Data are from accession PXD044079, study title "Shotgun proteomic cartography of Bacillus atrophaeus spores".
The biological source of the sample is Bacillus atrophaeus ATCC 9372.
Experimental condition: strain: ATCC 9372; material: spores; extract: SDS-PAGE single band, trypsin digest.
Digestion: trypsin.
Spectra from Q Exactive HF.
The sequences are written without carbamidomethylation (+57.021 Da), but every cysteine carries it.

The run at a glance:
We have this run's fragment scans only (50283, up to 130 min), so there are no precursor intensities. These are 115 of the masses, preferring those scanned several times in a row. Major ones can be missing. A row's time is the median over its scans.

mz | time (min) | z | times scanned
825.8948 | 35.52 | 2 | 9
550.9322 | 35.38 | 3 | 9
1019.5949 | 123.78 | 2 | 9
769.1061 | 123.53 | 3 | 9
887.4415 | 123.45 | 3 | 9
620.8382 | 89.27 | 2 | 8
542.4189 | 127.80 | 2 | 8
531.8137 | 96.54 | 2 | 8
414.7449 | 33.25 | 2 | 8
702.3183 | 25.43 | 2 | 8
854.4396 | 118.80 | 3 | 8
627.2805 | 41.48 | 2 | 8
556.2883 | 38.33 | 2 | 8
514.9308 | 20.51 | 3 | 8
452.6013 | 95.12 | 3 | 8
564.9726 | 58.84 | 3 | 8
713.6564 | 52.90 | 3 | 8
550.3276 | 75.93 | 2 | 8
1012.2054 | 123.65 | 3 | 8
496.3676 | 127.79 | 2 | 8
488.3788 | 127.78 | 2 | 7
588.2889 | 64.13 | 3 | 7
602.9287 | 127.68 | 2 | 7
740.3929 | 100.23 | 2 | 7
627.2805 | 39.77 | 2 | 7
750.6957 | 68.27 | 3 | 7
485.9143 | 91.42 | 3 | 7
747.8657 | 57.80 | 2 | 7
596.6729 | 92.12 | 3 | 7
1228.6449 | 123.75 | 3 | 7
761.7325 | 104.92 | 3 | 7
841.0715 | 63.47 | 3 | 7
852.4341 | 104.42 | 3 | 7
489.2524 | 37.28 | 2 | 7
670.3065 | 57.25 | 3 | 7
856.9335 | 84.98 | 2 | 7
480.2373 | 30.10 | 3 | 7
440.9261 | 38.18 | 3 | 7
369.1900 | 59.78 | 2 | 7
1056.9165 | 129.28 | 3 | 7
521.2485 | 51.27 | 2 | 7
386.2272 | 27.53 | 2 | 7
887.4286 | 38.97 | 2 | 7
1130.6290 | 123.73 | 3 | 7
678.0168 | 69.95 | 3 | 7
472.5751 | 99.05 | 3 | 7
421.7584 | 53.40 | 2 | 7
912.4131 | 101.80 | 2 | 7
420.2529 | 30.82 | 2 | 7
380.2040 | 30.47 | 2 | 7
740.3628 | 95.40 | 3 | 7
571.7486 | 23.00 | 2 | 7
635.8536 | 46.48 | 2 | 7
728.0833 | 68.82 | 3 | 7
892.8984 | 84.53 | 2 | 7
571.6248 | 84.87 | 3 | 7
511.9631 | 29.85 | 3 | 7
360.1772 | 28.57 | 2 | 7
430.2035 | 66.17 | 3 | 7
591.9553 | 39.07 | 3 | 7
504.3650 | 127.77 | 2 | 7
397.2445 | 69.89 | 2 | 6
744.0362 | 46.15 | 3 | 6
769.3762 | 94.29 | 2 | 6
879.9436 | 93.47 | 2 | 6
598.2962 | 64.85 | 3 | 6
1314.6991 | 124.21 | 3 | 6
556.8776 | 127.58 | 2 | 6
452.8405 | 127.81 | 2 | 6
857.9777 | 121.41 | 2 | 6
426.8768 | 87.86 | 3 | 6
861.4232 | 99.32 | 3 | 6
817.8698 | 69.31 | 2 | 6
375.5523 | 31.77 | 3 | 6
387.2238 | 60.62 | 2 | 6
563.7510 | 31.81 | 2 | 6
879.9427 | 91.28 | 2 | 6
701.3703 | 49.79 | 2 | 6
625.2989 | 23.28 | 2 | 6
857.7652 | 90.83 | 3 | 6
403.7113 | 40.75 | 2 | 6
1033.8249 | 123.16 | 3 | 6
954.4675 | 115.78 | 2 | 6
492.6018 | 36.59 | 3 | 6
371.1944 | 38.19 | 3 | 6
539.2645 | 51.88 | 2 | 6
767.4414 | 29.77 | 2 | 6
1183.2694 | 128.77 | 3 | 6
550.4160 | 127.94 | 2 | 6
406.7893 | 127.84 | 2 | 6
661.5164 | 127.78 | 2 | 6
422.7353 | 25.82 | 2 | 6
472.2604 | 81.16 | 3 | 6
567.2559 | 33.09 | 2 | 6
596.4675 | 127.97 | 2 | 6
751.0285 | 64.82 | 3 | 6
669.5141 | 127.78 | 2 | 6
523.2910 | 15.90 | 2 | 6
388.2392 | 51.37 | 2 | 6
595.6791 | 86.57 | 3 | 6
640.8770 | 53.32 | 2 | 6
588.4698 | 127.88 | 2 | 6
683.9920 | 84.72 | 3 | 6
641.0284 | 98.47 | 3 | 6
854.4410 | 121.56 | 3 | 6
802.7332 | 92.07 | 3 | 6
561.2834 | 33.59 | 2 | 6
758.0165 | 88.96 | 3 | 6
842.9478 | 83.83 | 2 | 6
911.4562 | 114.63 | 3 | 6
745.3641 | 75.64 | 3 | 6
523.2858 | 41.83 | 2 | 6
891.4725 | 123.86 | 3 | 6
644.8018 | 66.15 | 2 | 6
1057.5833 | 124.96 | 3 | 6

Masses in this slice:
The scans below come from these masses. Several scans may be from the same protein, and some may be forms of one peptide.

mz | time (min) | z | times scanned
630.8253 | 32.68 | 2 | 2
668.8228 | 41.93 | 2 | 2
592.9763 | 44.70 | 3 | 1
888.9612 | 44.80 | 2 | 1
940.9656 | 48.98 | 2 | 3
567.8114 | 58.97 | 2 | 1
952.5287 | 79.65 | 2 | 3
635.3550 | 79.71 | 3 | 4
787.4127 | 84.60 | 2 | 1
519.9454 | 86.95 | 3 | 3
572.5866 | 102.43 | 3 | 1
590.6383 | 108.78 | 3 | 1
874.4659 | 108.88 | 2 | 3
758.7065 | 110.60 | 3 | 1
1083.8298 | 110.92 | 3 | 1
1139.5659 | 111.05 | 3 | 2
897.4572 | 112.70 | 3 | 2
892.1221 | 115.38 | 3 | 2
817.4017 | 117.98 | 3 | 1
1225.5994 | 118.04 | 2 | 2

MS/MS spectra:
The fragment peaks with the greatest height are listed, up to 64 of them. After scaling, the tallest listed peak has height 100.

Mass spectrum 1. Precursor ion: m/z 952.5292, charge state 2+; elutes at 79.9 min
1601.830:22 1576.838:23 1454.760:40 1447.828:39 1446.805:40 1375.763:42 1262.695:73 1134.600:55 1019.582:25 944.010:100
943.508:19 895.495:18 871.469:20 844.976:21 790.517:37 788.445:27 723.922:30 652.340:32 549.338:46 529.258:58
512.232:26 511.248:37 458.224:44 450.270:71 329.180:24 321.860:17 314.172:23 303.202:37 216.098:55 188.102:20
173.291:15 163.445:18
Peaks accounted for: 188.102 a2+, 216.098 b2+, 303.202 y3+, 314.172 LEA internal, 329.180 b3+, 450.270 y4+, 458.224 b4+, 511.248 b5-H2O+, 512.232 b5-NH3+, 529.258 b5+, 549.338 y5+, 723.922 y13++, 788.445 y14++, 790.517 y7+, 844.976 y15++, 895.495 y16++, 943.508 parent-H2O++, 944.010 parent-NH3++, 1019.582 y9+, 1134.600 y10+, 1262.695 y11+, 1375.763 y12+, 1446.805 y13+, 1454.760 b13+, 1601.830 b14+
Possible identities:
#1 NTLEAIKDNDKIVFGVK: confident, 99%
From: Glutamine ABC transporter (Glutamine-binding lipoprotein) (BATR1942_11435, A0ABM5LZH1)

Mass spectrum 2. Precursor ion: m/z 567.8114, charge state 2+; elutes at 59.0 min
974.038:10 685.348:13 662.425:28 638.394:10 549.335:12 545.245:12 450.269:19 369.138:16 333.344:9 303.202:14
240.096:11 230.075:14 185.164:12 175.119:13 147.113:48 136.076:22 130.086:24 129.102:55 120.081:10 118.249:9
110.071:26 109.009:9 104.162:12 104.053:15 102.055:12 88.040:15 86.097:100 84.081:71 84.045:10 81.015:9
Against scan 1, the neutral mass is about 769.44 Da lighter. Recurring here: scan 1's y3+, y4+ and y5+.
Peaks accounted for: 84.081 immonium K-NH3, 86.097 immonium L/I, 88.040 a1+, 120.081 immonium F, 129.102 y1-H2O+, 130.086 y1-NH3+, 147.113 y1+, 230.075 b2+, 303.202 y3+, 450.269 y4+, 549.335 y5+, 662.425 y6+, 685.348 b6+
Possible identities:
#1 DNDKIVFGVK: confident, 99%
From: Glutamine ABC transporter (Glutamine-binding lipoprotein) (BATR1942_11435, A0ABM5LZH1)

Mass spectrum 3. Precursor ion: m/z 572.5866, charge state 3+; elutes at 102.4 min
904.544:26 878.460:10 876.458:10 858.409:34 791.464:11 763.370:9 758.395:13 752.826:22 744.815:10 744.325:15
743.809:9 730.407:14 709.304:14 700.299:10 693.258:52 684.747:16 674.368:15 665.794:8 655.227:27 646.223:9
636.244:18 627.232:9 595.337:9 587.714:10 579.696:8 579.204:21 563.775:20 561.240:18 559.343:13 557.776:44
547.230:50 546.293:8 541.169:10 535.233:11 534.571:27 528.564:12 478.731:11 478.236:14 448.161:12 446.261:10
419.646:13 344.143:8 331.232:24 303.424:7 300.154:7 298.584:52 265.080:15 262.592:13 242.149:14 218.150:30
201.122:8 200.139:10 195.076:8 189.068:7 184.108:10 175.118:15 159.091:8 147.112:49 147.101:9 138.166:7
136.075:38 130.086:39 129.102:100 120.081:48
Peaks accounted for: 120.081 immonium F, 129.102 y1-H2O+, 130.086 y1-NH3+, 147.112 y1+, 184.108 a2+, 195.076 b2-NH3+, 200.139 y2-H2O+, 201.122 y2-NH3+, 218.150 y2+, 300.154 IEG internal, 331.232 y3+, 344.143 DID internal, 446.261 y4+, 534.571 y15+++, 559.343 y5+, 665.794 y12++, 674.368 y6+, 700.299 y13-H2O++, 709.304 y13++, 752.826 y14++, 878.460 y8+
Possible identities:
#1 NPSSGDIEGFDIDIAK with a calcium ion in place of two protons (+37.947 Da) (unlocalised): probable, 90%
From: Glutamine ABC transporter (Glutamine-binding lipoprotein) (BATR1942_11435, A0ABM5LZH1)

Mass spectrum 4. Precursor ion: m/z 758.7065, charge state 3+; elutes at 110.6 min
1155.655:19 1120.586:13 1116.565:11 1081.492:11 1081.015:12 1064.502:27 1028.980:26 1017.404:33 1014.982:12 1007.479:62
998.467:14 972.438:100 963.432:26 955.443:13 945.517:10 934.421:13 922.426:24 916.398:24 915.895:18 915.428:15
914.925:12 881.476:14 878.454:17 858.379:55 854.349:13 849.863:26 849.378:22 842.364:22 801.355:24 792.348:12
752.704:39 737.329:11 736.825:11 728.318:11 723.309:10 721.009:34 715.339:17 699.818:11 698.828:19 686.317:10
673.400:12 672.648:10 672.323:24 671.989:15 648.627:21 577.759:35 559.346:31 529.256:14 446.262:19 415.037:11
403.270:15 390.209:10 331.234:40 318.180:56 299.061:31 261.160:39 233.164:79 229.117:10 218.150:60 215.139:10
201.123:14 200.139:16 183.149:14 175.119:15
Compared with scan 3, the neutral mass is about 558.36 Da heavier. The peaks in common include scan 3's y2+, y3+, y4+, y5+ and y8+.
Peaks accounted for: 200.139 y2-H2O+, 201.123 y2-NH3+, 218.150 y2+, 229.117 DI internal, 233.164 a2+, 261.160 b2+, 318.180 b3+, 331.234 y3+, 446.262 y4+, 559.346 y5+, 577.759 b11++, 671.989 y19+++, 672.323 y19+++ 13C, 673.400 b6+, 698.828 b13++, 721.009 y20+++, 752.704 parent-H2O+++, 792.348 b15-NH3++, 801.355 y15++, 849.378 b16-H2O++, 849.863 b16-NH3++, 858.379 b16++, 878.454 y8+, 914.925 b17++, 915.428 b17++ 13C, 922.426 y17++, 963.432 b18-H2O++, 972.438 b18++, 998.467 y19-H2O++, 1007.479 y19++, 1028.980 b19++, 1064.502 b20++, 1081.015 y20++, 1120.586 y10+
Possible identities:
#1 LFGLKNPSSGDIEGFDIDIAK with a potassium ion in place of a proton (+37.956 Da) (unlocalised): probable, 90%
From: Glutamine ABC transporter (Glutamine-binding lipoprotein) (BATR1942_11435, A0ABM5LZH1)

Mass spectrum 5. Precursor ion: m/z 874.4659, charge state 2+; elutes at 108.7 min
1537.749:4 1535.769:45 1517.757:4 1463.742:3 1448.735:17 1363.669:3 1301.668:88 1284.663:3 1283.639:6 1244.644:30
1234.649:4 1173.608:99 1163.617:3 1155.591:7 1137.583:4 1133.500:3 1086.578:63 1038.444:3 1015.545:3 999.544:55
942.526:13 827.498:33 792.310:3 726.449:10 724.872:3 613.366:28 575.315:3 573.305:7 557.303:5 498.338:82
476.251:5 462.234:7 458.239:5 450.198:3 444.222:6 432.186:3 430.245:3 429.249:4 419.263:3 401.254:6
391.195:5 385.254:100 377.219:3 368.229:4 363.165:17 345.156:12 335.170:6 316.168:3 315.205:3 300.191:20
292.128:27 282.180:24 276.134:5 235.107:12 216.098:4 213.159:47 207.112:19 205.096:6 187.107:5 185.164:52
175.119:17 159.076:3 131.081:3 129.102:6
Peaks accounted for: 131.081 AS-CO internal, 159.076 AS internal, 175.119 y1+, 185.164 a2+, 187.107 VS internal, 205.096 FG internal, 207.112 SF-CO internal, 213.159 b2+, 216.098 GAS internal, 235.107 SF internal, 276.134 FGA internal, 282.180 b3-H2O+, 292.128 SFG internal, 300.191 b3+, 363.165 SFGA internal, 368.229 y3-NH3+, 385.254 y3+, 391.195 VSFG internal, 429.249 b4-H2O+, 498.338 y4+, 557.303 b6-H2O+, 575.315 b6+, 613.366 y5+, 724.872 y14++, 726.449 y6+, 827.498 y7+, 942.526 y8+, 999.544 y9+, 1086.578 y10+, 1155.591 y11-H2O+, 1173.608 y11+, 1244.644 y12+, 1301.668 y13+, 1363.669 b14+, 1448.735 y14+, 1517.757 y15-H2O+, 1535.769 y15+
Possible identities:
#1 IVSFGASSGDTIDIPLR: confident, 99%
From: Oxidoreductase (BATR1942_07305, A0ABN3Z8R7)

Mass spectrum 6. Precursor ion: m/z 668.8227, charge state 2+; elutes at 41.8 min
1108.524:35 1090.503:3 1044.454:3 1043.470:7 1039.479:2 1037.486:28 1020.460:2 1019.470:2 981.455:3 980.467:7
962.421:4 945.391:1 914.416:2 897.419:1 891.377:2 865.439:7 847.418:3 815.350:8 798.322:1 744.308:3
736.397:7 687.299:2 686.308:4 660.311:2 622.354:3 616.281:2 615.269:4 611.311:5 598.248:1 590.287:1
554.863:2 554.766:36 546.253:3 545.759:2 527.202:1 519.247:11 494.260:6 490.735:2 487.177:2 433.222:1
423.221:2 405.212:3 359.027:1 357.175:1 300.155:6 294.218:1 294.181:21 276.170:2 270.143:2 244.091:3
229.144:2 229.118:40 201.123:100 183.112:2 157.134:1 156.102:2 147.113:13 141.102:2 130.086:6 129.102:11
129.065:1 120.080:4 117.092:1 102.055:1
Peaks accounted for: 102.055 immonium E, 120.080 immonium F, 129.065 AG internal, 129.102 y1-H2O+, 130.086 y1-NH3+, 147.113 y1+, 201.123 a2+, 229.118 b2+, 244.091 EN internal, 276.170 y2-H2O+, 294.181 y2+, 300.155 b3+, 357.175 b4+, 405.212 y3-H2O+, 423.221 y3+, 433.222 y7++, 490.735 y8++, 494.260 y4+, 519.247 y9++, 545.759 y10-H2O++, 546.253 y10-NH3++, 554.766 y10++, 611.311 y11++, 622.354 y5+, 660.311 parent-NH3++, 736.397 y6+, 865.439 y7+, 914.416 b9+, 980.467 y8+, 1019.470 y9-H2O+, 1020.460 y9-NH3+, 1037.486 y9+, 1043.470 b10+, 1108.524 y10+
Possible identities:
#1 DIAGDENKAEFK: confident, 99%
From: Glutamine ABC transporter (Glutamine-binding lipoprotein) (BATR1942_11435, A0ABM5LZH1)

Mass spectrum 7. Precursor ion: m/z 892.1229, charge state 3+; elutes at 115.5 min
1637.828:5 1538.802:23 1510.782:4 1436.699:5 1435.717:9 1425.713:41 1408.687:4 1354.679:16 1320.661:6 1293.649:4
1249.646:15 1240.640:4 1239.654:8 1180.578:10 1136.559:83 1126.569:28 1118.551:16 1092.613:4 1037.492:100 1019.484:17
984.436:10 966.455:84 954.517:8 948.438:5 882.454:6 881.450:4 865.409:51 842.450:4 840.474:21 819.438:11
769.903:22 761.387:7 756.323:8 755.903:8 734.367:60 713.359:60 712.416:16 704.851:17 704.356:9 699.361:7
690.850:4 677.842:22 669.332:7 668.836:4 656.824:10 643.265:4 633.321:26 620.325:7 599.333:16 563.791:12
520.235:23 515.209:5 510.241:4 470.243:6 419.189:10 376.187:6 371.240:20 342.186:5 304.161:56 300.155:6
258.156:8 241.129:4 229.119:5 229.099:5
Peaks accounted for: 229.099 PM internal, 229.119 DI internal, 241.129 b2-NH3+, 258.156 b2+, 300.155 IDA internal, 304.161 y2+, 342.186 IPM internal, 371.240 b3+, 419.189 y3+, 470.243 PMLQ internal, 510.241 y9-H2O++, 520.235 y4+, 563.791 b10++, 599.333 b5+, 620.325 b11++, 633.321 y5+, 668.836 b12-H2O++, 669.332 b12-NH3++, 677.842 b12++, 704.356 b13-H2O++, 704.851 b13-NH3++, 712.416 b6+, 713.359 b13++, 734.367 y6+, 761.387 b14-NH3++, 769.903 b14++, 819.438 b15++, 840.474 b7+, 865.409 y7+, 948.438 y8-H2O+, 954.517 b8+, 966.455 y8+, 1019.484 y9-H2O+, 1037.492 y9+, 1118.551 y10-H2O+, 1126.569 b10+, 1136.559 y10+, 1239.654 b11+, 1249.646 y11+, 1354.679 b12+, 1408.687 b13-NH3+, 1425.713 b13+, 1435.717 y13+, 1538.802 b14+
Possible identities:
#1 TRIPMLQNGDIDAIVATMTITDER: confident, 99%
From: Glutamine ABC transporter (Glutamine-binding lipoprotein) (BATR1942_11435, A0ABM5LZH1)

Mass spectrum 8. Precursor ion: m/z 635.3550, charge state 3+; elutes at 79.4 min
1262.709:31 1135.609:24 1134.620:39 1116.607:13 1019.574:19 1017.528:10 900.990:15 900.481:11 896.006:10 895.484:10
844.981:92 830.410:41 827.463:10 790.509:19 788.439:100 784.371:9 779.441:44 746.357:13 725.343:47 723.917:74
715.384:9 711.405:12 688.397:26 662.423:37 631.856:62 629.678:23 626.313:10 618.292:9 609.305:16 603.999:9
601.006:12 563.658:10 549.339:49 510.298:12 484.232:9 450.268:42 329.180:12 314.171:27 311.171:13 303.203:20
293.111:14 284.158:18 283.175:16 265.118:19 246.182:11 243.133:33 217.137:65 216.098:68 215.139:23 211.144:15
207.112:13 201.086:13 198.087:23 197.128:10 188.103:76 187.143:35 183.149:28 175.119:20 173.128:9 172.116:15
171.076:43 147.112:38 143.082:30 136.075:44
The same neutral mass as scan 1, in a different charge state and at about the same time. Recurring here: scan 1's y5+, y7+, y9+, y10+, y11+, y13++, y14++ and y15++.
Peaks accounted for: 147.112 y1+, 187.143 TL-CO internal, 188.103 a2+, 197.128 TL-H2O internal, 198.087 b2-H2O+, 201.086 EA internal, 215.139 TL internal, 216.098 b2+, 243.133 LE internal, 246.182 y2+, 303.203 y3+, 311.171 b3-H2O+, 314.171 LEA internal, 329.180 b3+, 450.268 y4+, 510.298 y9++, 549.339 y5+, 563.658 y15+++, 629.678 parent-NH3+++, 631.856 y11++, 662.423 y6+, 688.397 y12++, 723.917 y13++, 779.441 y14-H2O++, 788.439 y14++, 790.509 y7+, 844.981 y15++, 1019.574 y9+, 1116.607 y10-H2O+, 1134.620 y10+, 1262.709 y11+
Possible identities:
#1 NTLEAIKDNDKIVFGVK: confident, 99%
From: Glutamine ABC transporter (Glutamine-binding lipoprotein) (BATR1942_11435, A0ABM5LZH1)

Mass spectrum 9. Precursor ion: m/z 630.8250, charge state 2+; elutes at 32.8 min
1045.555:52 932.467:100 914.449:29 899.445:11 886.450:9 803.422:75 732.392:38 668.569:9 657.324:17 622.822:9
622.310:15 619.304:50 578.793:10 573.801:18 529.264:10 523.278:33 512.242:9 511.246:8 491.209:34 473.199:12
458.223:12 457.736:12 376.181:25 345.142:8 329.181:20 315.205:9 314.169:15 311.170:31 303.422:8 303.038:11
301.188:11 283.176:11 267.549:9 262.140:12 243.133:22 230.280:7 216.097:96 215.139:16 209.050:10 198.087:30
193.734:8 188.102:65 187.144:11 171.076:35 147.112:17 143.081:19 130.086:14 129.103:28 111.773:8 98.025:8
Against scan 8, this peptide measures about 643.41 Da lighter. The peaks in common include scan 8's b2+, b3+ and y1+. Shifted by that mass, divided by the ion's charge: that scan's y10+ to 491.209 (y4+ here), y11+ to 619.304 (y5+ here), y15++ to 523.278 (y9++ here).
Peaks accounted for: 129.103 y1-H2O+, 130.086 y1-NH3+, 147.112 y1+, 187.144 TL-CO internal, 188.102 a2+, 198.087 b2-H2O+, 215.139 TL internal, 216.097 b2+, 243.133 LE internal, 262.140 y2+, 301.188 a3+, 311.170 b3-H2O+, 314.169 LEA internal, 329.181 b3+, 376.181 y3+, 457.736 y8-H2O++, 458.223 b4+, 473.199 y4-H2O+, 491.209 y4+, 511.246 b5-H2O+, 523.278 y9++, 529.264 b5+, 573.801 y10++, 619.304 y5+, 622.310 parent-NH3++, 732.392 y6+, 803.422 y7+, 914.449 y8-H2O+, 932.467 y8+, 1045.555 y9+
Possible identities:
#1 NTLEAIKDNDK: confident, 99%
From: Glutamine ABC transporter (Glutamine-binding lipoprotein) (BATR1942_11435, A0ABM5LZH1)

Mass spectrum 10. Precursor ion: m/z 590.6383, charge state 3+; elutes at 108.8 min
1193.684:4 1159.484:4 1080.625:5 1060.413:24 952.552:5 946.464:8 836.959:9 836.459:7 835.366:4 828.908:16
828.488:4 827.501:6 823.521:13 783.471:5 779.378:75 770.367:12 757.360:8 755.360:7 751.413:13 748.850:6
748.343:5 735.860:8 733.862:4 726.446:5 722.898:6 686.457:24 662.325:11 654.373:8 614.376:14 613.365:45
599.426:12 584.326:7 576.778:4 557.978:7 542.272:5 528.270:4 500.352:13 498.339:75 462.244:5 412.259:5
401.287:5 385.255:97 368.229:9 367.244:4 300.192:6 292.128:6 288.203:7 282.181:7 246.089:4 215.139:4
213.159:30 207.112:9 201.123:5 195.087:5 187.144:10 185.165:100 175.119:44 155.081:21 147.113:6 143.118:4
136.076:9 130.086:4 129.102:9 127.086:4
Compared with scan 5, the neutral mass is about 21.98 Da heavier. Shared peaks include that scan's b2+, b3+, y1+, y3+, y4+, y5+, y6+ and y7+. Moved by the same mass, divided by the ion's charge: scan 5's y14++ to 735.860.
Peaks accounted for: 175.119 y1+, 185.165 a2+, 187.144 TI-CO internal, 213.159 b2+, 215.139 TI internal, 282.181 b3-H2O+, 288.203 y2+, 292.128 SFG internal, 300.192 b3+, 367.244 y3-H2O+, 368.229 y3-NH3+, 385.255 y3+, 498.339 y4+, 613.365 y5+, 662.325 y13++, 726.446 y6+, 735.860 y14++, 770.367 y15-H2O++, 779.378 y15++, 827.501 y7+, 828.908 y16++
Possible identities:
#1 IVSFGASSGDTIDIPLR with a sodium ion in place of a proton (+21.982 Da); the site is not settled: probable, 90%
From: Oxidoreductase (BATR1942_07305, A0ABN3Z8R7)

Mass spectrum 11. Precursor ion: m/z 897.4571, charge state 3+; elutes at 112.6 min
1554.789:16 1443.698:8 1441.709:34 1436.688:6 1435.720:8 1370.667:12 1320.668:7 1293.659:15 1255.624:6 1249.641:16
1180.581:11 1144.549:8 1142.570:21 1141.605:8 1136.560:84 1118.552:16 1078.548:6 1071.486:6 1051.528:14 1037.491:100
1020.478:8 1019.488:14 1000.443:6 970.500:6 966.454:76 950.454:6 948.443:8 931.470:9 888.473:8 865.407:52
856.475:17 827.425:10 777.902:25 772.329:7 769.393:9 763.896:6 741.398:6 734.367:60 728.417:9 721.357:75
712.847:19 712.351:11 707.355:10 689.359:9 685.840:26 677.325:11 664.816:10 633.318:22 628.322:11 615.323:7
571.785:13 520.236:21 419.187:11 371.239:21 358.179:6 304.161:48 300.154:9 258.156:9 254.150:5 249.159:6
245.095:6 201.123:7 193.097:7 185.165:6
Compared with scan 7, the neutral mass is about 16.00 Da heavier. Recurring here: that scan's y4+, y5+, y6+, y7+, y8+, y9+, y10+ and y11+. Shifted by that mass, divided by the ion's charge: scan 7's b5+ to 615.323, b6+ to 728.417, b7+ to 856.475, b10+ to 1142.570, b10++ to 571.785.
Peaks accounted for: 245.095 PM(ox) internal, 258.156 b2+, 304.161 y2+, 358.179 IPM(ox) internal, 371.239 b3+, 419.187 y3+, 520.236 y4+, 571.785 b10++, 615.323 b5+, 628.322 b11++, 633.318 y5+, 677.325 b12-NH3++, 685.840 b12++, 712.351 b13-H2O++, 712.847 b13-NH3++, 721.357 b13++, 728.417 b6+, 734.367 y6+, 769.393 b14-NH3++, 777.902 b14++, 856.475 b7+, 865.407 y7+, 948.443 y8-H2O+, 966.454 y8+, 1019.488 y9-H2O+, 1037.491 y9+, 1118.552 y10-H2O+, 1136.560 y10+, 1142.570 b10+, 1249.641 y11+, 1370.667 b12+, 1441.709 b13+, 1554.789 b14+
Possible identities:
#1 TRIPM(ox)LQNGDIDAIVATMTITDER: confident, 99%
From: Glutamine ABC transporter (Glutamine-binding lipoprotein) (BATR1942_11435, A0ABM5LZH1)
Likely interfering peptide: EGLTVLEYFISTHGAR [z=2] - 300.154 b3+, 741.398 y7+, 888.473 y8+, 1051.528 y9+, 1293.659 y11+

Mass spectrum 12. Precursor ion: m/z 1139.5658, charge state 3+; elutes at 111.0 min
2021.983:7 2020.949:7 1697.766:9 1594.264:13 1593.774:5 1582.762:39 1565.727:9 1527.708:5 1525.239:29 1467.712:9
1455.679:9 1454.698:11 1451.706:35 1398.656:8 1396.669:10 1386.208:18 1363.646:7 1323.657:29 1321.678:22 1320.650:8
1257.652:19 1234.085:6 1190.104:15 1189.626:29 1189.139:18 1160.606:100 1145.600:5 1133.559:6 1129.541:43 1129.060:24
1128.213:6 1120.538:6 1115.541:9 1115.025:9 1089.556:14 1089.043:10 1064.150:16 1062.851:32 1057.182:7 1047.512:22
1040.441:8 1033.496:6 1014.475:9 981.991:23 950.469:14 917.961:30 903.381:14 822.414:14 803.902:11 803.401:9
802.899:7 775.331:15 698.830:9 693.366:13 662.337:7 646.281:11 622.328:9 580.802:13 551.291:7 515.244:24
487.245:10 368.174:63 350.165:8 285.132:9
Peaks accounted for: 285.132 HF internal, 350.165 b3-H2O+, 368.174 b3+, 487.245 a4+, 515.244 b4+, 551.291 y5+, 580.802 y11++, 622.328 y6+, 646.281 b5+, 662.337 y12++, 693.366 y7+, 698.830 b11++, 775.331 b6+, 803.902 b13++, 822.414 y8+, 903.381 b7+, 917.961 b15++, 950.469 y9+, 981.991 b16++, 1040.441 b8+, 1047.512 b17++, 1062.851 y27+++, 1089.043 y19++, 1120.538 b18-NH3++, 1129.060 b18++, 1133.559 parent-H2O+++, 1145.600 y20++, 1160.606 y11+, 1189.139 y21++, 1234.085 b20++, 1257.652 y22++, 1321.678 y23++, 1323.657 y12+, 1386.208 y24++, 1396.669 b11+, 1451.706 y25++, 1454.698 y13+, 1525.239 y26++, 1565.727 y14-NH3+, 1582.762 y14+, 1593.774 y27++, 1594.264 y27++ 13C, 1697.766 y15+
Possible identities:
#1 MVHFMEQHSLRPIIDQMYPLQEAAAAFSR: confident, 99%
From: Oxidoreductase (BATR1942_07305, A0ABN3Z8R7)

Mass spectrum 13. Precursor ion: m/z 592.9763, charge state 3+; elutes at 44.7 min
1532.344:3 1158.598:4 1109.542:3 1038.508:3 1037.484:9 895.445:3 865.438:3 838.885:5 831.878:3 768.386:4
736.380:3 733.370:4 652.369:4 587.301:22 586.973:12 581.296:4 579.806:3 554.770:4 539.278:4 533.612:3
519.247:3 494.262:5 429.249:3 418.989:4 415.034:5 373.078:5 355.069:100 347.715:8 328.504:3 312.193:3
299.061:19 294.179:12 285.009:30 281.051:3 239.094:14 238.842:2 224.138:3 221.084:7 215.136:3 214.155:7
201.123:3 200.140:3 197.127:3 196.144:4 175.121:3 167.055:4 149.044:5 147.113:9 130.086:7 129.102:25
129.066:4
Relative to scan 6, this peptide measures about 440.28 Da heavier. Shared peaks include that scan's y1+, y2+, y4+, y7+, y9+, y9++ and y10++.
Peaks accounted for: 129.102 y1-H2O+, 130.086 y1-NH3+, 147.113 y1+, 214.155 a2+, 224.138 b2-H2O+, 294.179 y2+, 494.262 y4+, 519.247 y9++, 539.278 b5-NH3+, 554.770 y10++, 586.973 parent-H2O+++, 587.301 parent-NH3+++, 652.369 b6-NH3+, 733.370 b14-H2O++, 768.386 y14++, 865.438 y7+, 895.445 b9-NH3+, 1037.484 y9+
Possible identities:
#1 QLAKDIAGDENKAEFK: probable, 90%
From: Glutamine ABC transporter (Glutamine-binding lipoprotein) (BATR1942_11435, A0ABM5LZH1)

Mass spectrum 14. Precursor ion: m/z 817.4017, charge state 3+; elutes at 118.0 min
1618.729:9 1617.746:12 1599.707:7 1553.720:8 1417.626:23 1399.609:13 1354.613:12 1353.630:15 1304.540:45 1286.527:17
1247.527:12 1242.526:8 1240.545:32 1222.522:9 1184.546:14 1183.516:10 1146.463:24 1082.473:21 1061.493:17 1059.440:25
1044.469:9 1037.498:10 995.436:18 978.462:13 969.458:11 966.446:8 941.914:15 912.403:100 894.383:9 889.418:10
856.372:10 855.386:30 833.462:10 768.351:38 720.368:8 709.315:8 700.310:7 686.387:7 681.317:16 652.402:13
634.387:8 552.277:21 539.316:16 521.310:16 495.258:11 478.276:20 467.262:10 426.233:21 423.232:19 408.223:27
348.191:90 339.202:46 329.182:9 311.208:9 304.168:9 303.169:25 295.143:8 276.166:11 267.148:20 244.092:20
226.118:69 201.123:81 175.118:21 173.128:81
Peaks accounted for: 173.128 a2+, 175.118 y1+, 201.123 b2+, 226.118 PQ internal, 267.148 FF-CO internal, 276.166 y2+, 295.143 FF internal, 329.182 QIS internal, 339.202 PQI internal, 348.191 b3+, 423.232 y3+, 426.233 PQIS internal, 467.262 a4+, 495.258 b4+, 539.316 PQISI internal, 552.277 y4+, 652.402 PQISIL internal, 681.317 y5+, 700.310 y13-H2O++, 709.315 y13++, 720.368 b6+, 768.351 y6+, 833.462 b7+, 855.386 y7+, 894.383 y8-H2O+, 912.403 y8+, 969.458 y18-H2O++, 978.462 y18++, 995.436 y9-CH4SO+, 1059.440 y9+, 1082.473 y10-CH4SO+, 1146.463 y10+, 1183.516 y11-CH4SO+, 1240.545 y12-CH4SO+, 1247.527 y11+, 1286.527 y12-H2O+, 1304.540 y12+, 1353.630 y13-CH4SO+, 1399.609 y13-H2O+, 1417.626 y13+, 1617.746 y15+
Possible identities:
#1 SLFFPQISILGTSM(ox)GSSEEFTR: confident, 99%
From: Oxidoreductase (BATR1942_07305, A0ABN3Z8R7)

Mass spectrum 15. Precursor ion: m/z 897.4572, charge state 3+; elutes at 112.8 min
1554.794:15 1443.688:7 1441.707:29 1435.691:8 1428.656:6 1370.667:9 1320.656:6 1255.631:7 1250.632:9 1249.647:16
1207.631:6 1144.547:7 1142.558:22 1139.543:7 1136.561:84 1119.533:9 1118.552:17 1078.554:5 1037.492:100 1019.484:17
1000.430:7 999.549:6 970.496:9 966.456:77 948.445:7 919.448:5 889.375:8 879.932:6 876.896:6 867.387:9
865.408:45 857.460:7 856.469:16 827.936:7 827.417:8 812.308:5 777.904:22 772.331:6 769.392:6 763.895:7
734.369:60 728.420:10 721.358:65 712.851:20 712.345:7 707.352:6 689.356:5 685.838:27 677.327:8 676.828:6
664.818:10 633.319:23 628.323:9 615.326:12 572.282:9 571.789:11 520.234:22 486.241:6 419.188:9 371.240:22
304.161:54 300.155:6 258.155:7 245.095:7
Same precursor as scan 11 and at about the same time. Shared peaks include scan 11's y4+, y5+, y6+, y7+, y8+, y9+, y10+ and y11+.
Peaks accounted for: 245.095 PM(ox) internal, 258.155 b2+, 300.155 IDA internal, 304.161 y2+, 371.240 b3+, 419.188 y3+, 486.241 PM(ox)LQ internal, 520.234 y4+, 571.789 b10++, 615.326 b5+, 628.323 b11++, 633.319 y5+, 676.828 b12-H2O++, 677.327 b12-NH3++, 685.838 b12++, 712.345 b13-H2O++, 712.851 b13-NH3++, 721.358 b13++, 728.420 b6+, 734.369 y6+, 769.392 b14-NH3++, 777.904 b14++, 856.469 b7+, 865.408 y7+, 948.445 y8-H2O+, 966.456 y8+, 1019.484 y9-H2O+, 1037.492 y9+, 1118.552 y10-H2O+, 1119.533 y10-NH3+, 1136.561 y10+, 1142.558 b10+, 1249.647 y11+, 1255.631 b11+, 1370.667 b12+, 1435.691 y13+, 1441.707 b13+, 1554.794 b14+
Possible identities:
#1 TRIPM(ox)LQNGDIDAIVATMTITDER: confident, 99%
From: Glutamine ABC transporter (Glutamine-binding lipoprotein) (BATR1942_11435, A0ABM5LZH1)

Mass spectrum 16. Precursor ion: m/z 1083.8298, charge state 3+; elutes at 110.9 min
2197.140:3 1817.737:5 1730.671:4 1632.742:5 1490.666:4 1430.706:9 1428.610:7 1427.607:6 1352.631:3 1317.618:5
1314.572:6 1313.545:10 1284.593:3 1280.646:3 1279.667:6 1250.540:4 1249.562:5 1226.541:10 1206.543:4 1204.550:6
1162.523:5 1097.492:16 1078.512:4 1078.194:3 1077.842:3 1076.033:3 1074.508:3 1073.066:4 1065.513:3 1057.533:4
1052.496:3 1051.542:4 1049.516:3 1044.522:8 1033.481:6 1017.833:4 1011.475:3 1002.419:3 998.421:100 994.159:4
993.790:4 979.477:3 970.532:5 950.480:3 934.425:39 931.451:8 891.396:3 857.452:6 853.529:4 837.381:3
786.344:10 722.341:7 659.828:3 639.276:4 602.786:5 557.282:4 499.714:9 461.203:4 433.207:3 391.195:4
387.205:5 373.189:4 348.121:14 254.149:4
Peaks accounted for: none
Possible identities: no confident match

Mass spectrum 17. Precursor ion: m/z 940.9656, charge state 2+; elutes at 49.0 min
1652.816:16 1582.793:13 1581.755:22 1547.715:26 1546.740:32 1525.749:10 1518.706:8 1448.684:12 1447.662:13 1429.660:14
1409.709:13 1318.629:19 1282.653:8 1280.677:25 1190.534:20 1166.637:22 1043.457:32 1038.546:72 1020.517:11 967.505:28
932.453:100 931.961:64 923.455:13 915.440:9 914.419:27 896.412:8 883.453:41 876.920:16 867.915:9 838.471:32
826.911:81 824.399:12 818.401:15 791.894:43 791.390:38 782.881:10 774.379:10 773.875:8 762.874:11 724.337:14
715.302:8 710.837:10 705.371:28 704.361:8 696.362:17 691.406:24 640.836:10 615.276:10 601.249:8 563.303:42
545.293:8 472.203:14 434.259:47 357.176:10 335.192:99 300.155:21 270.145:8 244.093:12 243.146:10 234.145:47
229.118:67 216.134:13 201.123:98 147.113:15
Compared with scan 6, this peptide measures about 544.29 Da heavier. Shared peaks include scan 6's b2+, b3+, b4+, b9+, b10+ and y1+. Moved by the same mass: that scan's y2+ to 838.471 (y7+ here), y3+ to 967.505 (y8+ here), y4+ to 1038.546 (y9+ here), y5+ to 1166.637 (y10+ here), y6+ to 1280.677 (y11+ here).
Peaks accounted for: 147.113 y1+, 201.123 a2+, 216.134 y2-H2O+, 229.118 b2+, 234.145 y2+, 243.146 NK internal, 244.093 EN internal, 300.155 b3+, 335.192 y3+, 357.176 b4+, 434.259 y4+, 472.203 b5+, 545.293 y5-H2O+, 563.303 y5+, 601.249 b6+, 640.836 y11++, 691.406 y6+, 696.362 y12-H2O++, 705.371 y12++, 715.302 b7+, 724.337 b13++, 762.874 y13++, 773.875 b14++, 774.379 b14++ 13C, 782.881 y14-NH3++, 791.390 y14++, 791.894 y14++ 13C, 818.401 y15-NH3++, 824.399 b15++, 826.911 y15++, 838.471 y7+, 867.915 b16++, 883.453 y16++, 896.412 b9-H2O+, 914.419 b9+, 931.961 parent-H2O++, 932.453 parent-NH3++, 967.505 y8+, 1020.517 y9-H2O+, 1038.546 y9+, 1043.457 b10+, 1166.637 y10+, 1190.534 b11+, 1280.677 y11+, 1318.629 b12+, 1409.709 y12+, 1429.660 b13-H2O+, 1447.662 b13+, 1546.740 b14+, 1581.755 y14+, 1652.816 y15+
Possible identities:
#1 DIAGDENKAEFKEVTSK: confident, 99%
From: Glutamine ABC transporter (Glutamine-binding lipoprotein) (BATR1942_11435, A0ABM5LZH1)

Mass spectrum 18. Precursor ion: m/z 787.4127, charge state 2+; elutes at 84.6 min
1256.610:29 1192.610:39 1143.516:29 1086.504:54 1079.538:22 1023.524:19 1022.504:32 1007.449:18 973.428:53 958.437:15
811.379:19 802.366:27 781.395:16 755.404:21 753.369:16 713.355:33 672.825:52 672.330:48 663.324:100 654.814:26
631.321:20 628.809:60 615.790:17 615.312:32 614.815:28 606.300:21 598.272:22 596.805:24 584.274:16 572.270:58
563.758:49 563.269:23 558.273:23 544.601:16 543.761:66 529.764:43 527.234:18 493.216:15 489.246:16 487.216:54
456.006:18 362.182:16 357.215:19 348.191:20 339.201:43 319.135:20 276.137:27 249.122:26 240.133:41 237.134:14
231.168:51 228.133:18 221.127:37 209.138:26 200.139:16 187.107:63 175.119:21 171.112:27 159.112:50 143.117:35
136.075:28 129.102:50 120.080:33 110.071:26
Peaks accounted for: 110.071 immonium H, 120.080 immonium F, 143.117 IG-CO internal, 159.112 SV-CO internal, 171.112 IG internal, 187.107 SV internal, 200.139 NI-CO internal, 228.133 NI internal, 231.168 y2+, 276.137 b2+, 487.216 b9++, 527.234 b5+, 543.761 b10++, 563.269 b11-H2O++, 563.758 b11-NH3++, 572.270 b11++, 628.809 b12++, 663.324 b13-H2O++, 672.330 b13++, 713.355 b14-NH3++, 755.404 parent-CH4SO++, 802.366 b7+, 973.428 b9+, 1022.504 b10-CH4SO+, 1079.538 b11-CH4SO+, 1086.504 b10+, 1143.516 b11+, 1192.610 b12-CH4SO+, 1256.610 b12+
Possible identities:
#1 M(ox)KHGGQFGNIGLSVI: confident, 99%
From: Oxidoreductase (BATR1942_07305, A0ABN3Z8R7)

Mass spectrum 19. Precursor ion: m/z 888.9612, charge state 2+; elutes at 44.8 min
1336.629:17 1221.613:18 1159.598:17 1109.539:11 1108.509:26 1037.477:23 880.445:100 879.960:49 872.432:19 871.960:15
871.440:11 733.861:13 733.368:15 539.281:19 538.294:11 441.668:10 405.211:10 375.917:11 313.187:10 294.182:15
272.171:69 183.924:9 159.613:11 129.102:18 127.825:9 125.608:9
Relative to scan 6, the neutral mass is about 440.28 Da heavier. Recurring here: scan 6's y2+, y9+ and y10+.
Peaks accounted for: 129.102 y1-H2O+, 294.182 y2+, 313.187 b3+, 405.211 y3-H2O+, 538.294 b5-H2O+, 539.281 b5-NH3+, 733.368 b14-H2O++, 733.861 b14-NH3++, 879.960 parent-H2O++, 880.445 parent-NH3++, 1037.477 y9+, 1108.509 y10+, 1221.613 y11+, 1336.629 y12+
Possible identities:
#1 QLAKDIAGDENKAEFK: probable, 90%
From: Glutamine ABC transporter (Glutamine-binding lipoprotein) (BATR1942_11435, A0ABM5LZH1)

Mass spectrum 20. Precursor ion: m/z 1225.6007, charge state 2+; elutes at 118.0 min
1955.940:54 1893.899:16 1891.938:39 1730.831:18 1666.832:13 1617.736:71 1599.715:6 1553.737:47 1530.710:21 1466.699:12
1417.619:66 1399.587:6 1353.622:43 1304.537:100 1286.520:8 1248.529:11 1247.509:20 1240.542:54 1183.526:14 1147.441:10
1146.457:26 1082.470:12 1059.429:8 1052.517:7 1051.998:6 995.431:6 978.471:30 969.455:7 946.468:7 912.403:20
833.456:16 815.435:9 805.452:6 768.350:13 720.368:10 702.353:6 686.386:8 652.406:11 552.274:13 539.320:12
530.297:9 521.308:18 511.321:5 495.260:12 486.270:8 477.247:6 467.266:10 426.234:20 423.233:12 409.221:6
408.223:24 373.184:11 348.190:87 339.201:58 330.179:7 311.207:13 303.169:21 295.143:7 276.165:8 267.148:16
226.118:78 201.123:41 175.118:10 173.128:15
Same neutral mass as scan 14, in a different charge state and at about the same time. Recurring here: that scan's y8+, y9+, y10+, y11+, y12+, y13+, y15+ and y18++.
Peaks accounted for: 173.128 a2+, 175.118 y1+, 201.123 b2+, 226.118 PQ internal, 267.148 FF-CO internal, 276.165 y2+, 295.143 FF internal, 330.179 b3-H2O+, 339.201 PQI internal, 348.190 b3+, 373.184 FPQ internal, 423.233 y3+, 426.234 PQIS internal, 467.266 a4+, 477.247 b4-H2O+, 486.270 FPQI internal, 495.260 b4+, 539.320 PQISI internal, 552.274 y4+, 702.353 b6-H2O+, 720.368 b6+, 768.350 y6+, 815.435 b7-H2O+, 833.456 b7+, 912.403 y8+, 946.468 y18-CH4SO++, 969.455 y18-H2O++, 978.471 y18++, 1051.998 y19++, 1059.429 y9+, 1082.470 y10-CH4SO+, 1146.457 y10+, 1183.526 y11-CH4SO+, 1240.542 y12-CH4SO+, 1247.509 y11+, 1286.520 y12-H2O+, 1304.537 y12+, 1353.622 y13-CH4SO+, 1417.619 y13+, 1466.699 y14-CH4SO+, 1530.710 y14+, 1553.737 y15-CH4SO+, 1599.715 y15-H2O+, 1617.736 y15+, 1666.832 y16-CH4SO+, 1730.831 y16+, 1891.938 y18-CH4SO+, 1955.940 y18+
Possible identities:
#1 SLFFPQISILGTSM(ox)GSSEEFTR: confident, 99%
From: Oxidoreductase (BATR1942_07305, A0ABN3Z8R7)

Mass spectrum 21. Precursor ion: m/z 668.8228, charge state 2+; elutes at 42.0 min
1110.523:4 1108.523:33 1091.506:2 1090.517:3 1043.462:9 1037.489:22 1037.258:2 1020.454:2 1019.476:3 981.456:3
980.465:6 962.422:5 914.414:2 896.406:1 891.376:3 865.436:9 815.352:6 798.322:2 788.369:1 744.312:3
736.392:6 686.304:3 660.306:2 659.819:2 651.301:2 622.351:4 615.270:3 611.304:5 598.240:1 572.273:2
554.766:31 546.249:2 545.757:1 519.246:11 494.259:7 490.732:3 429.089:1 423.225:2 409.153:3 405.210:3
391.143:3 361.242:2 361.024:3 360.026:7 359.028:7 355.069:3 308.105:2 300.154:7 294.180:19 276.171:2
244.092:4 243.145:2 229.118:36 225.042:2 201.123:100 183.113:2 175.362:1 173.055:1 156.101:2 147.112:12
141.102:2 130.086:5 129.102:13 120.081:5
Same precursor as scan 6 and at about the same time. Shared peaks include that scan's y7+, y8+, y8++, y9+, y9++, y10+, y10++ and y11++.
Peaks accounted for: 120.081 immonium F, 129.102 y1-H2O+, 130.086 y1-NH3+, 147.112 y1+, 173.055 GD internal, 201.123 a2+, 229.118 b2+, 243.145 NK internal, 244.092 EN internal, 276.171 y2-H2O+, 294.180 y2+, 300.154 b3+, 405.210 y3-H2O+, 423.225 y3+, 490.732 y8++, 494.259 y4+, 519.246 y9++, 545.757 y10-H2O++, 546.249 y10-NH3++, 554.766 y10++, 611.304 y11++, 622.351 y5+, 659.819 parent-H2O++, 660.306 parent-NH3++, 736.392 y6+, 865.436 y7+, 896.406 b9-H2O+, 914.414 b9+, 980.465 y8+, 1019.476 y9-H2O+, 1020.454 y9-NH3+, 1037.489 y9+, 1043.462 b10+, 1090.517 y10-H2O+, 1091.506 y10-NH3+, 1108.523 y10+
Possible identities:
#1 DIAGDENKAEFK: confident, 99%
From: Glutamine ABC transporter (Glutamine-binding lipoprotein) (BATR1942_11435, A0ABM5LZH1)

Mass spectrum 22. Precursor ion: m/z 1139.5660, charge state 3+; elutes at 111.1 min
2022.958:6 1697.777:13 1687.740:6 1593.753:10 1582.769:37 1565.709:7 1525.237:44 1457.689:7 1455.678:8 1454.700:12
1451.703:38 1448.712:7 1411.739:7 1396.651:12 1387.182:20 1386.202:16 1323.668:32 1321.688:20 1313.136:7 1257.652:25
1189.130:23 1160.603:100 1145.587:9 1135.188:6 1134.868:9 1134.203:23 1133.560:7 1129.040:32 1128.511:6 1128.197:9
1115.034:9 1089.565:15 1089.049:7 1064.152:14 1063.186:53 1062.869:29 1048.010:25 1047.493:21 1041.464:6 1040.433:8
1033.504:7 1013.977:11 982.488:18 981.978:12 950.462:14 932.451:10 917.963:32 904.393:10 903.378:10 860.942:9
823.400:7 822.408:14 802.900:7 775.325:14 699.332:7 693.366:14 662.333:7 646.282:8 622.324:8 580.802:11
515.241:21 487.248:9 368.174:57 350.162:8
The same precursor as scan 12 and at about the same time. Shared peaks include that scan's y20++, y21++, y22++, y23++, y24++, y25++, y26++ and y27++.
Peaks accounted for: 350.162 b3-H2O+, 368.174 b3+, 487.248 a4+, 515.241 b4+, 580.802 y11++, 622.324 y6+, 646.282 b5+, 662.333 y12++, 693.366 y7+, 775.325 b6+, 822.408 y8+, 903.378 b7+, 917.963 b15++, 932.451 y9-H2O+, 950.462 y9+, 981.978 b16++, 982.488 b16++ 13C, 1040.433 b8+, 1047.493 b17++, 1089.049 y19++, 1129.040 b18++, 1133.560 parent-H2O+++, 1145.587 y20++, 1160.603 y11+, 1189.130 y21++, 1257.652 y22++, 1313.136 y23-NH3++, 1321.688 y23++, 1323.668 y12+, 1386.202 y24++, 1396.651 b11+, 1451.703 y25++, 1454.700 y13+, 1525.237 y26++, 1565.709 y14-NH3+, 1582.769 y14+, 1593.753 y27++, 1697.777 y15+
Possible identities:
#1 MVHFMEQHSLRPIIDQMYPLQEAAAAFSR: confident, 99%
From: Oxidoreductase (BATR1942_07305, A0ABN3Z8R7)

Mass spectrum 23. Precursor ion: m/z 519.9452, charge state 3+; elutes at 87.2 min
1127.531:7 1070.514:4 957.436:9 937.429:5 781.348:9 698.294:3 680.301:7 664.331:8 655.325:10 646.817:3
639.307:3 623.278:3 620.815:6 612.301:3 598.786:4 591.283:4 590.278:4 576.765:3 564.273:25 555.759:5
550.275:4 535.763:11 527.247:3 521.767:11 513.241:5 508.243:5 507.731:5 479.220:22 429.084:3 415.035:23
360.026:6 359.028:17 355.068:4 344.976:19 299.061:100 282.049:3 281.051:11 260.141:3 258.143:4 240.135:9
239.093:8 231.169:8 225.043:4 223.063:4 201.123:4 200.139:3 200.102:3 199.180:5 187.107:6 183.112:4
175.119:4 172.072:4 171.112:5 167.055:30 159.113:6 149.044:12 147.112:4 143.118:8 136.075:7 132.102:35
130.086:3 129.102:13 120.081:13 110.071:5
Compared with scan 18, this peptide measures about 16.00 Da lighter. Shared peaks include scan 18's y2+. Moved by the same mass, divided by the ion's charge: that scan's b2+ to 260.141, b9+ to 957.436, b9++ to 479.220, b10+ to 1070.514, b10++ to 535.763.
Peaks accounted for: 110.071 immonium H, 120.081 immonium F, 132.102 y1+, 231.169 y2+, 240.135 GLS-H2O internal, 258.143 GLS internal, 260.141 b2+, 479.220 b9++, 527.247 b10-NH3++, 535.763 b10++, 555.759 b11-NH3++, 564.273 b11++, 612.301 b12-NH3++, 620.815 b12++, 639.307 b6+, 655.325 b13-H2O++, 664.331 b13++, 957.436 b9+, 1070.514 b10+, 1127.531 b11+
Possible identities:
#1 MKHGGQFGNIGLSVI: confident, 99%
From: Oxidoreductase (BATR1942_07305, A0ABN3Z8R7)

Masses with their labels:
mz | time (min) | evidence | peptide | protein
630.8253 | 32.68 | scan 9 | NTLEAIKDNDK | Glutamine ABC transporter (Glutamine-binding lipoprotein) (A0ABM5LZH1)
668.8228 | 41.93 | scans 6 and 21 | DIAGDENKAEFK | Glutamine ABC transporter (Glutamine-binding lipoprotein) (A0ABM5LZH1)
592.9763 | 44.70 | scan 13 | QLAKDIAGDENKAEFK | Glutamine ABC transporter (Glutamine-binding lipoprotein) (A0ABM5LZH1)
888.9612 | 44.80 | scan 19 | QLAKDIAGDENKAEFK | Glutamine ABC transporter (Glutamine-binding lipoprotein) (A0ABM5LZH1)
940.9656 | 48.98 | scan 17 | DIAGDENKAEFKEVTSK | Glutamine ABC transporter (Glutamine-binding lipoprotein) (A0ABM5LZH1)
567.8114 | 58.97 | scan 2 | DNDKIVFGVK | Glutamine ABC transporter (Glutamine-binding lipoprotein) (A0ABM5LZH1)
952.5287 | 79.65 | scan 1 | NTLEAIKDNDKIVFGVK | Glutamine ABC transporter (Glutamine-binding lipoprotein) (A0ABM5LZH1)
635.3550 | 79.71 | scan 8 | NTLEAIKDNDKIVFGVK | Glutamine ABC transporter (Glutamine-binding lipoprotein) (A0ABM5LZH1)
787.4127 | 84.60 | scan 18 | M(ox)KHGGQFGNIGLSVI | Oxidoreductase (A0ABN3Z8R7)
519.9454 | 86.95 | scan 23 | MKHGGQFGNIGLSVI | Oxidoreductase (A0ABN3Z8R7)
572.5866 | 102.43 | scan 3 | NPSSGDIEGFDIDIAK plus a calcium ion in place of two protons (+37.947 Da), site not determined | Glutamine ABC transporter (Glutamine-binding lipoprotein) (A0ABM5LZH1)
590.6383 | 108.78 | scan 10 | IVSFGASSGDTIDIPLR, carrying a sodium ion in place of a proton (+21.982 Da) at an undetermined site | Oxidoreductase (A0ABN3Z8R7)
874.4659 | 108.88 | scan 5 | IVSFGASSGDTIDIPLR | Oxidoreductase (A0ABN3Z8R7)
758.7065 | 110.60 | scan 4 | LFGLKNPSSGDIEGFDIDIAK + a potassium ion in place of a proton (+37.956 Da) (site open) | Glutamine ABC transporter (Glutamine-binding lipoprotein) (A0ABM5LZH1)
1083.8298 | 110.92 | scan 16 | no label | -
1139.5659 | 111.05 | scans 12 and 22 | MVHFMEQHSLRPIIDQMYPLQEAAAAFSR | Oxidoreductase (A0ABN3Z8R7)
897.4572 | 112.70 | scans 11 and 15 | TRIPM(ox)LQNGDIDAIVATMTITDER | Glutamine ABC transporter (Glutamine-binding lipoprotein) (A0ABM5LZH1)
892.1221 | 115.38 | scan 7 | TRIPMLQNGDIDAIVATMTITDER | Glutamine ABC transporter (Glutamine-binding lipoprotein) (A0ABM5LZH1)
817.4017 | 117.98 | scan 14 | SLFFPQISILGTSM(ox)GSSEEFTR | Oxidoreductase (A0ABN3Z8R7)
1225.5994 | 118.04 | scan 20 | SLFFPQISILGTSM(ox)GSSEEFTR | Oxidoreductase (A0ABN3Z8R7)

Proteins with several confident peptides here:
- Scans 1, 2, 3, 4, 6, 7, 8, 9, 11, 13, 15, 17, 19 and 21: 9 peptides of Glutamine ABC transporter (Glutamine-binding lipoprotein) (BATR1942_11435, A0ABM5LZH1). These scans cover residues 39-55 and 60-125 of its 275 residues.
- Scans 5, 10, 12, 14, 18, 20, 22 and 23: 4 peptides of Oxidoreductase (BATR1942_07305, A0ABN3Z8R7). These scans cover residues 247-329 of its 329 residues.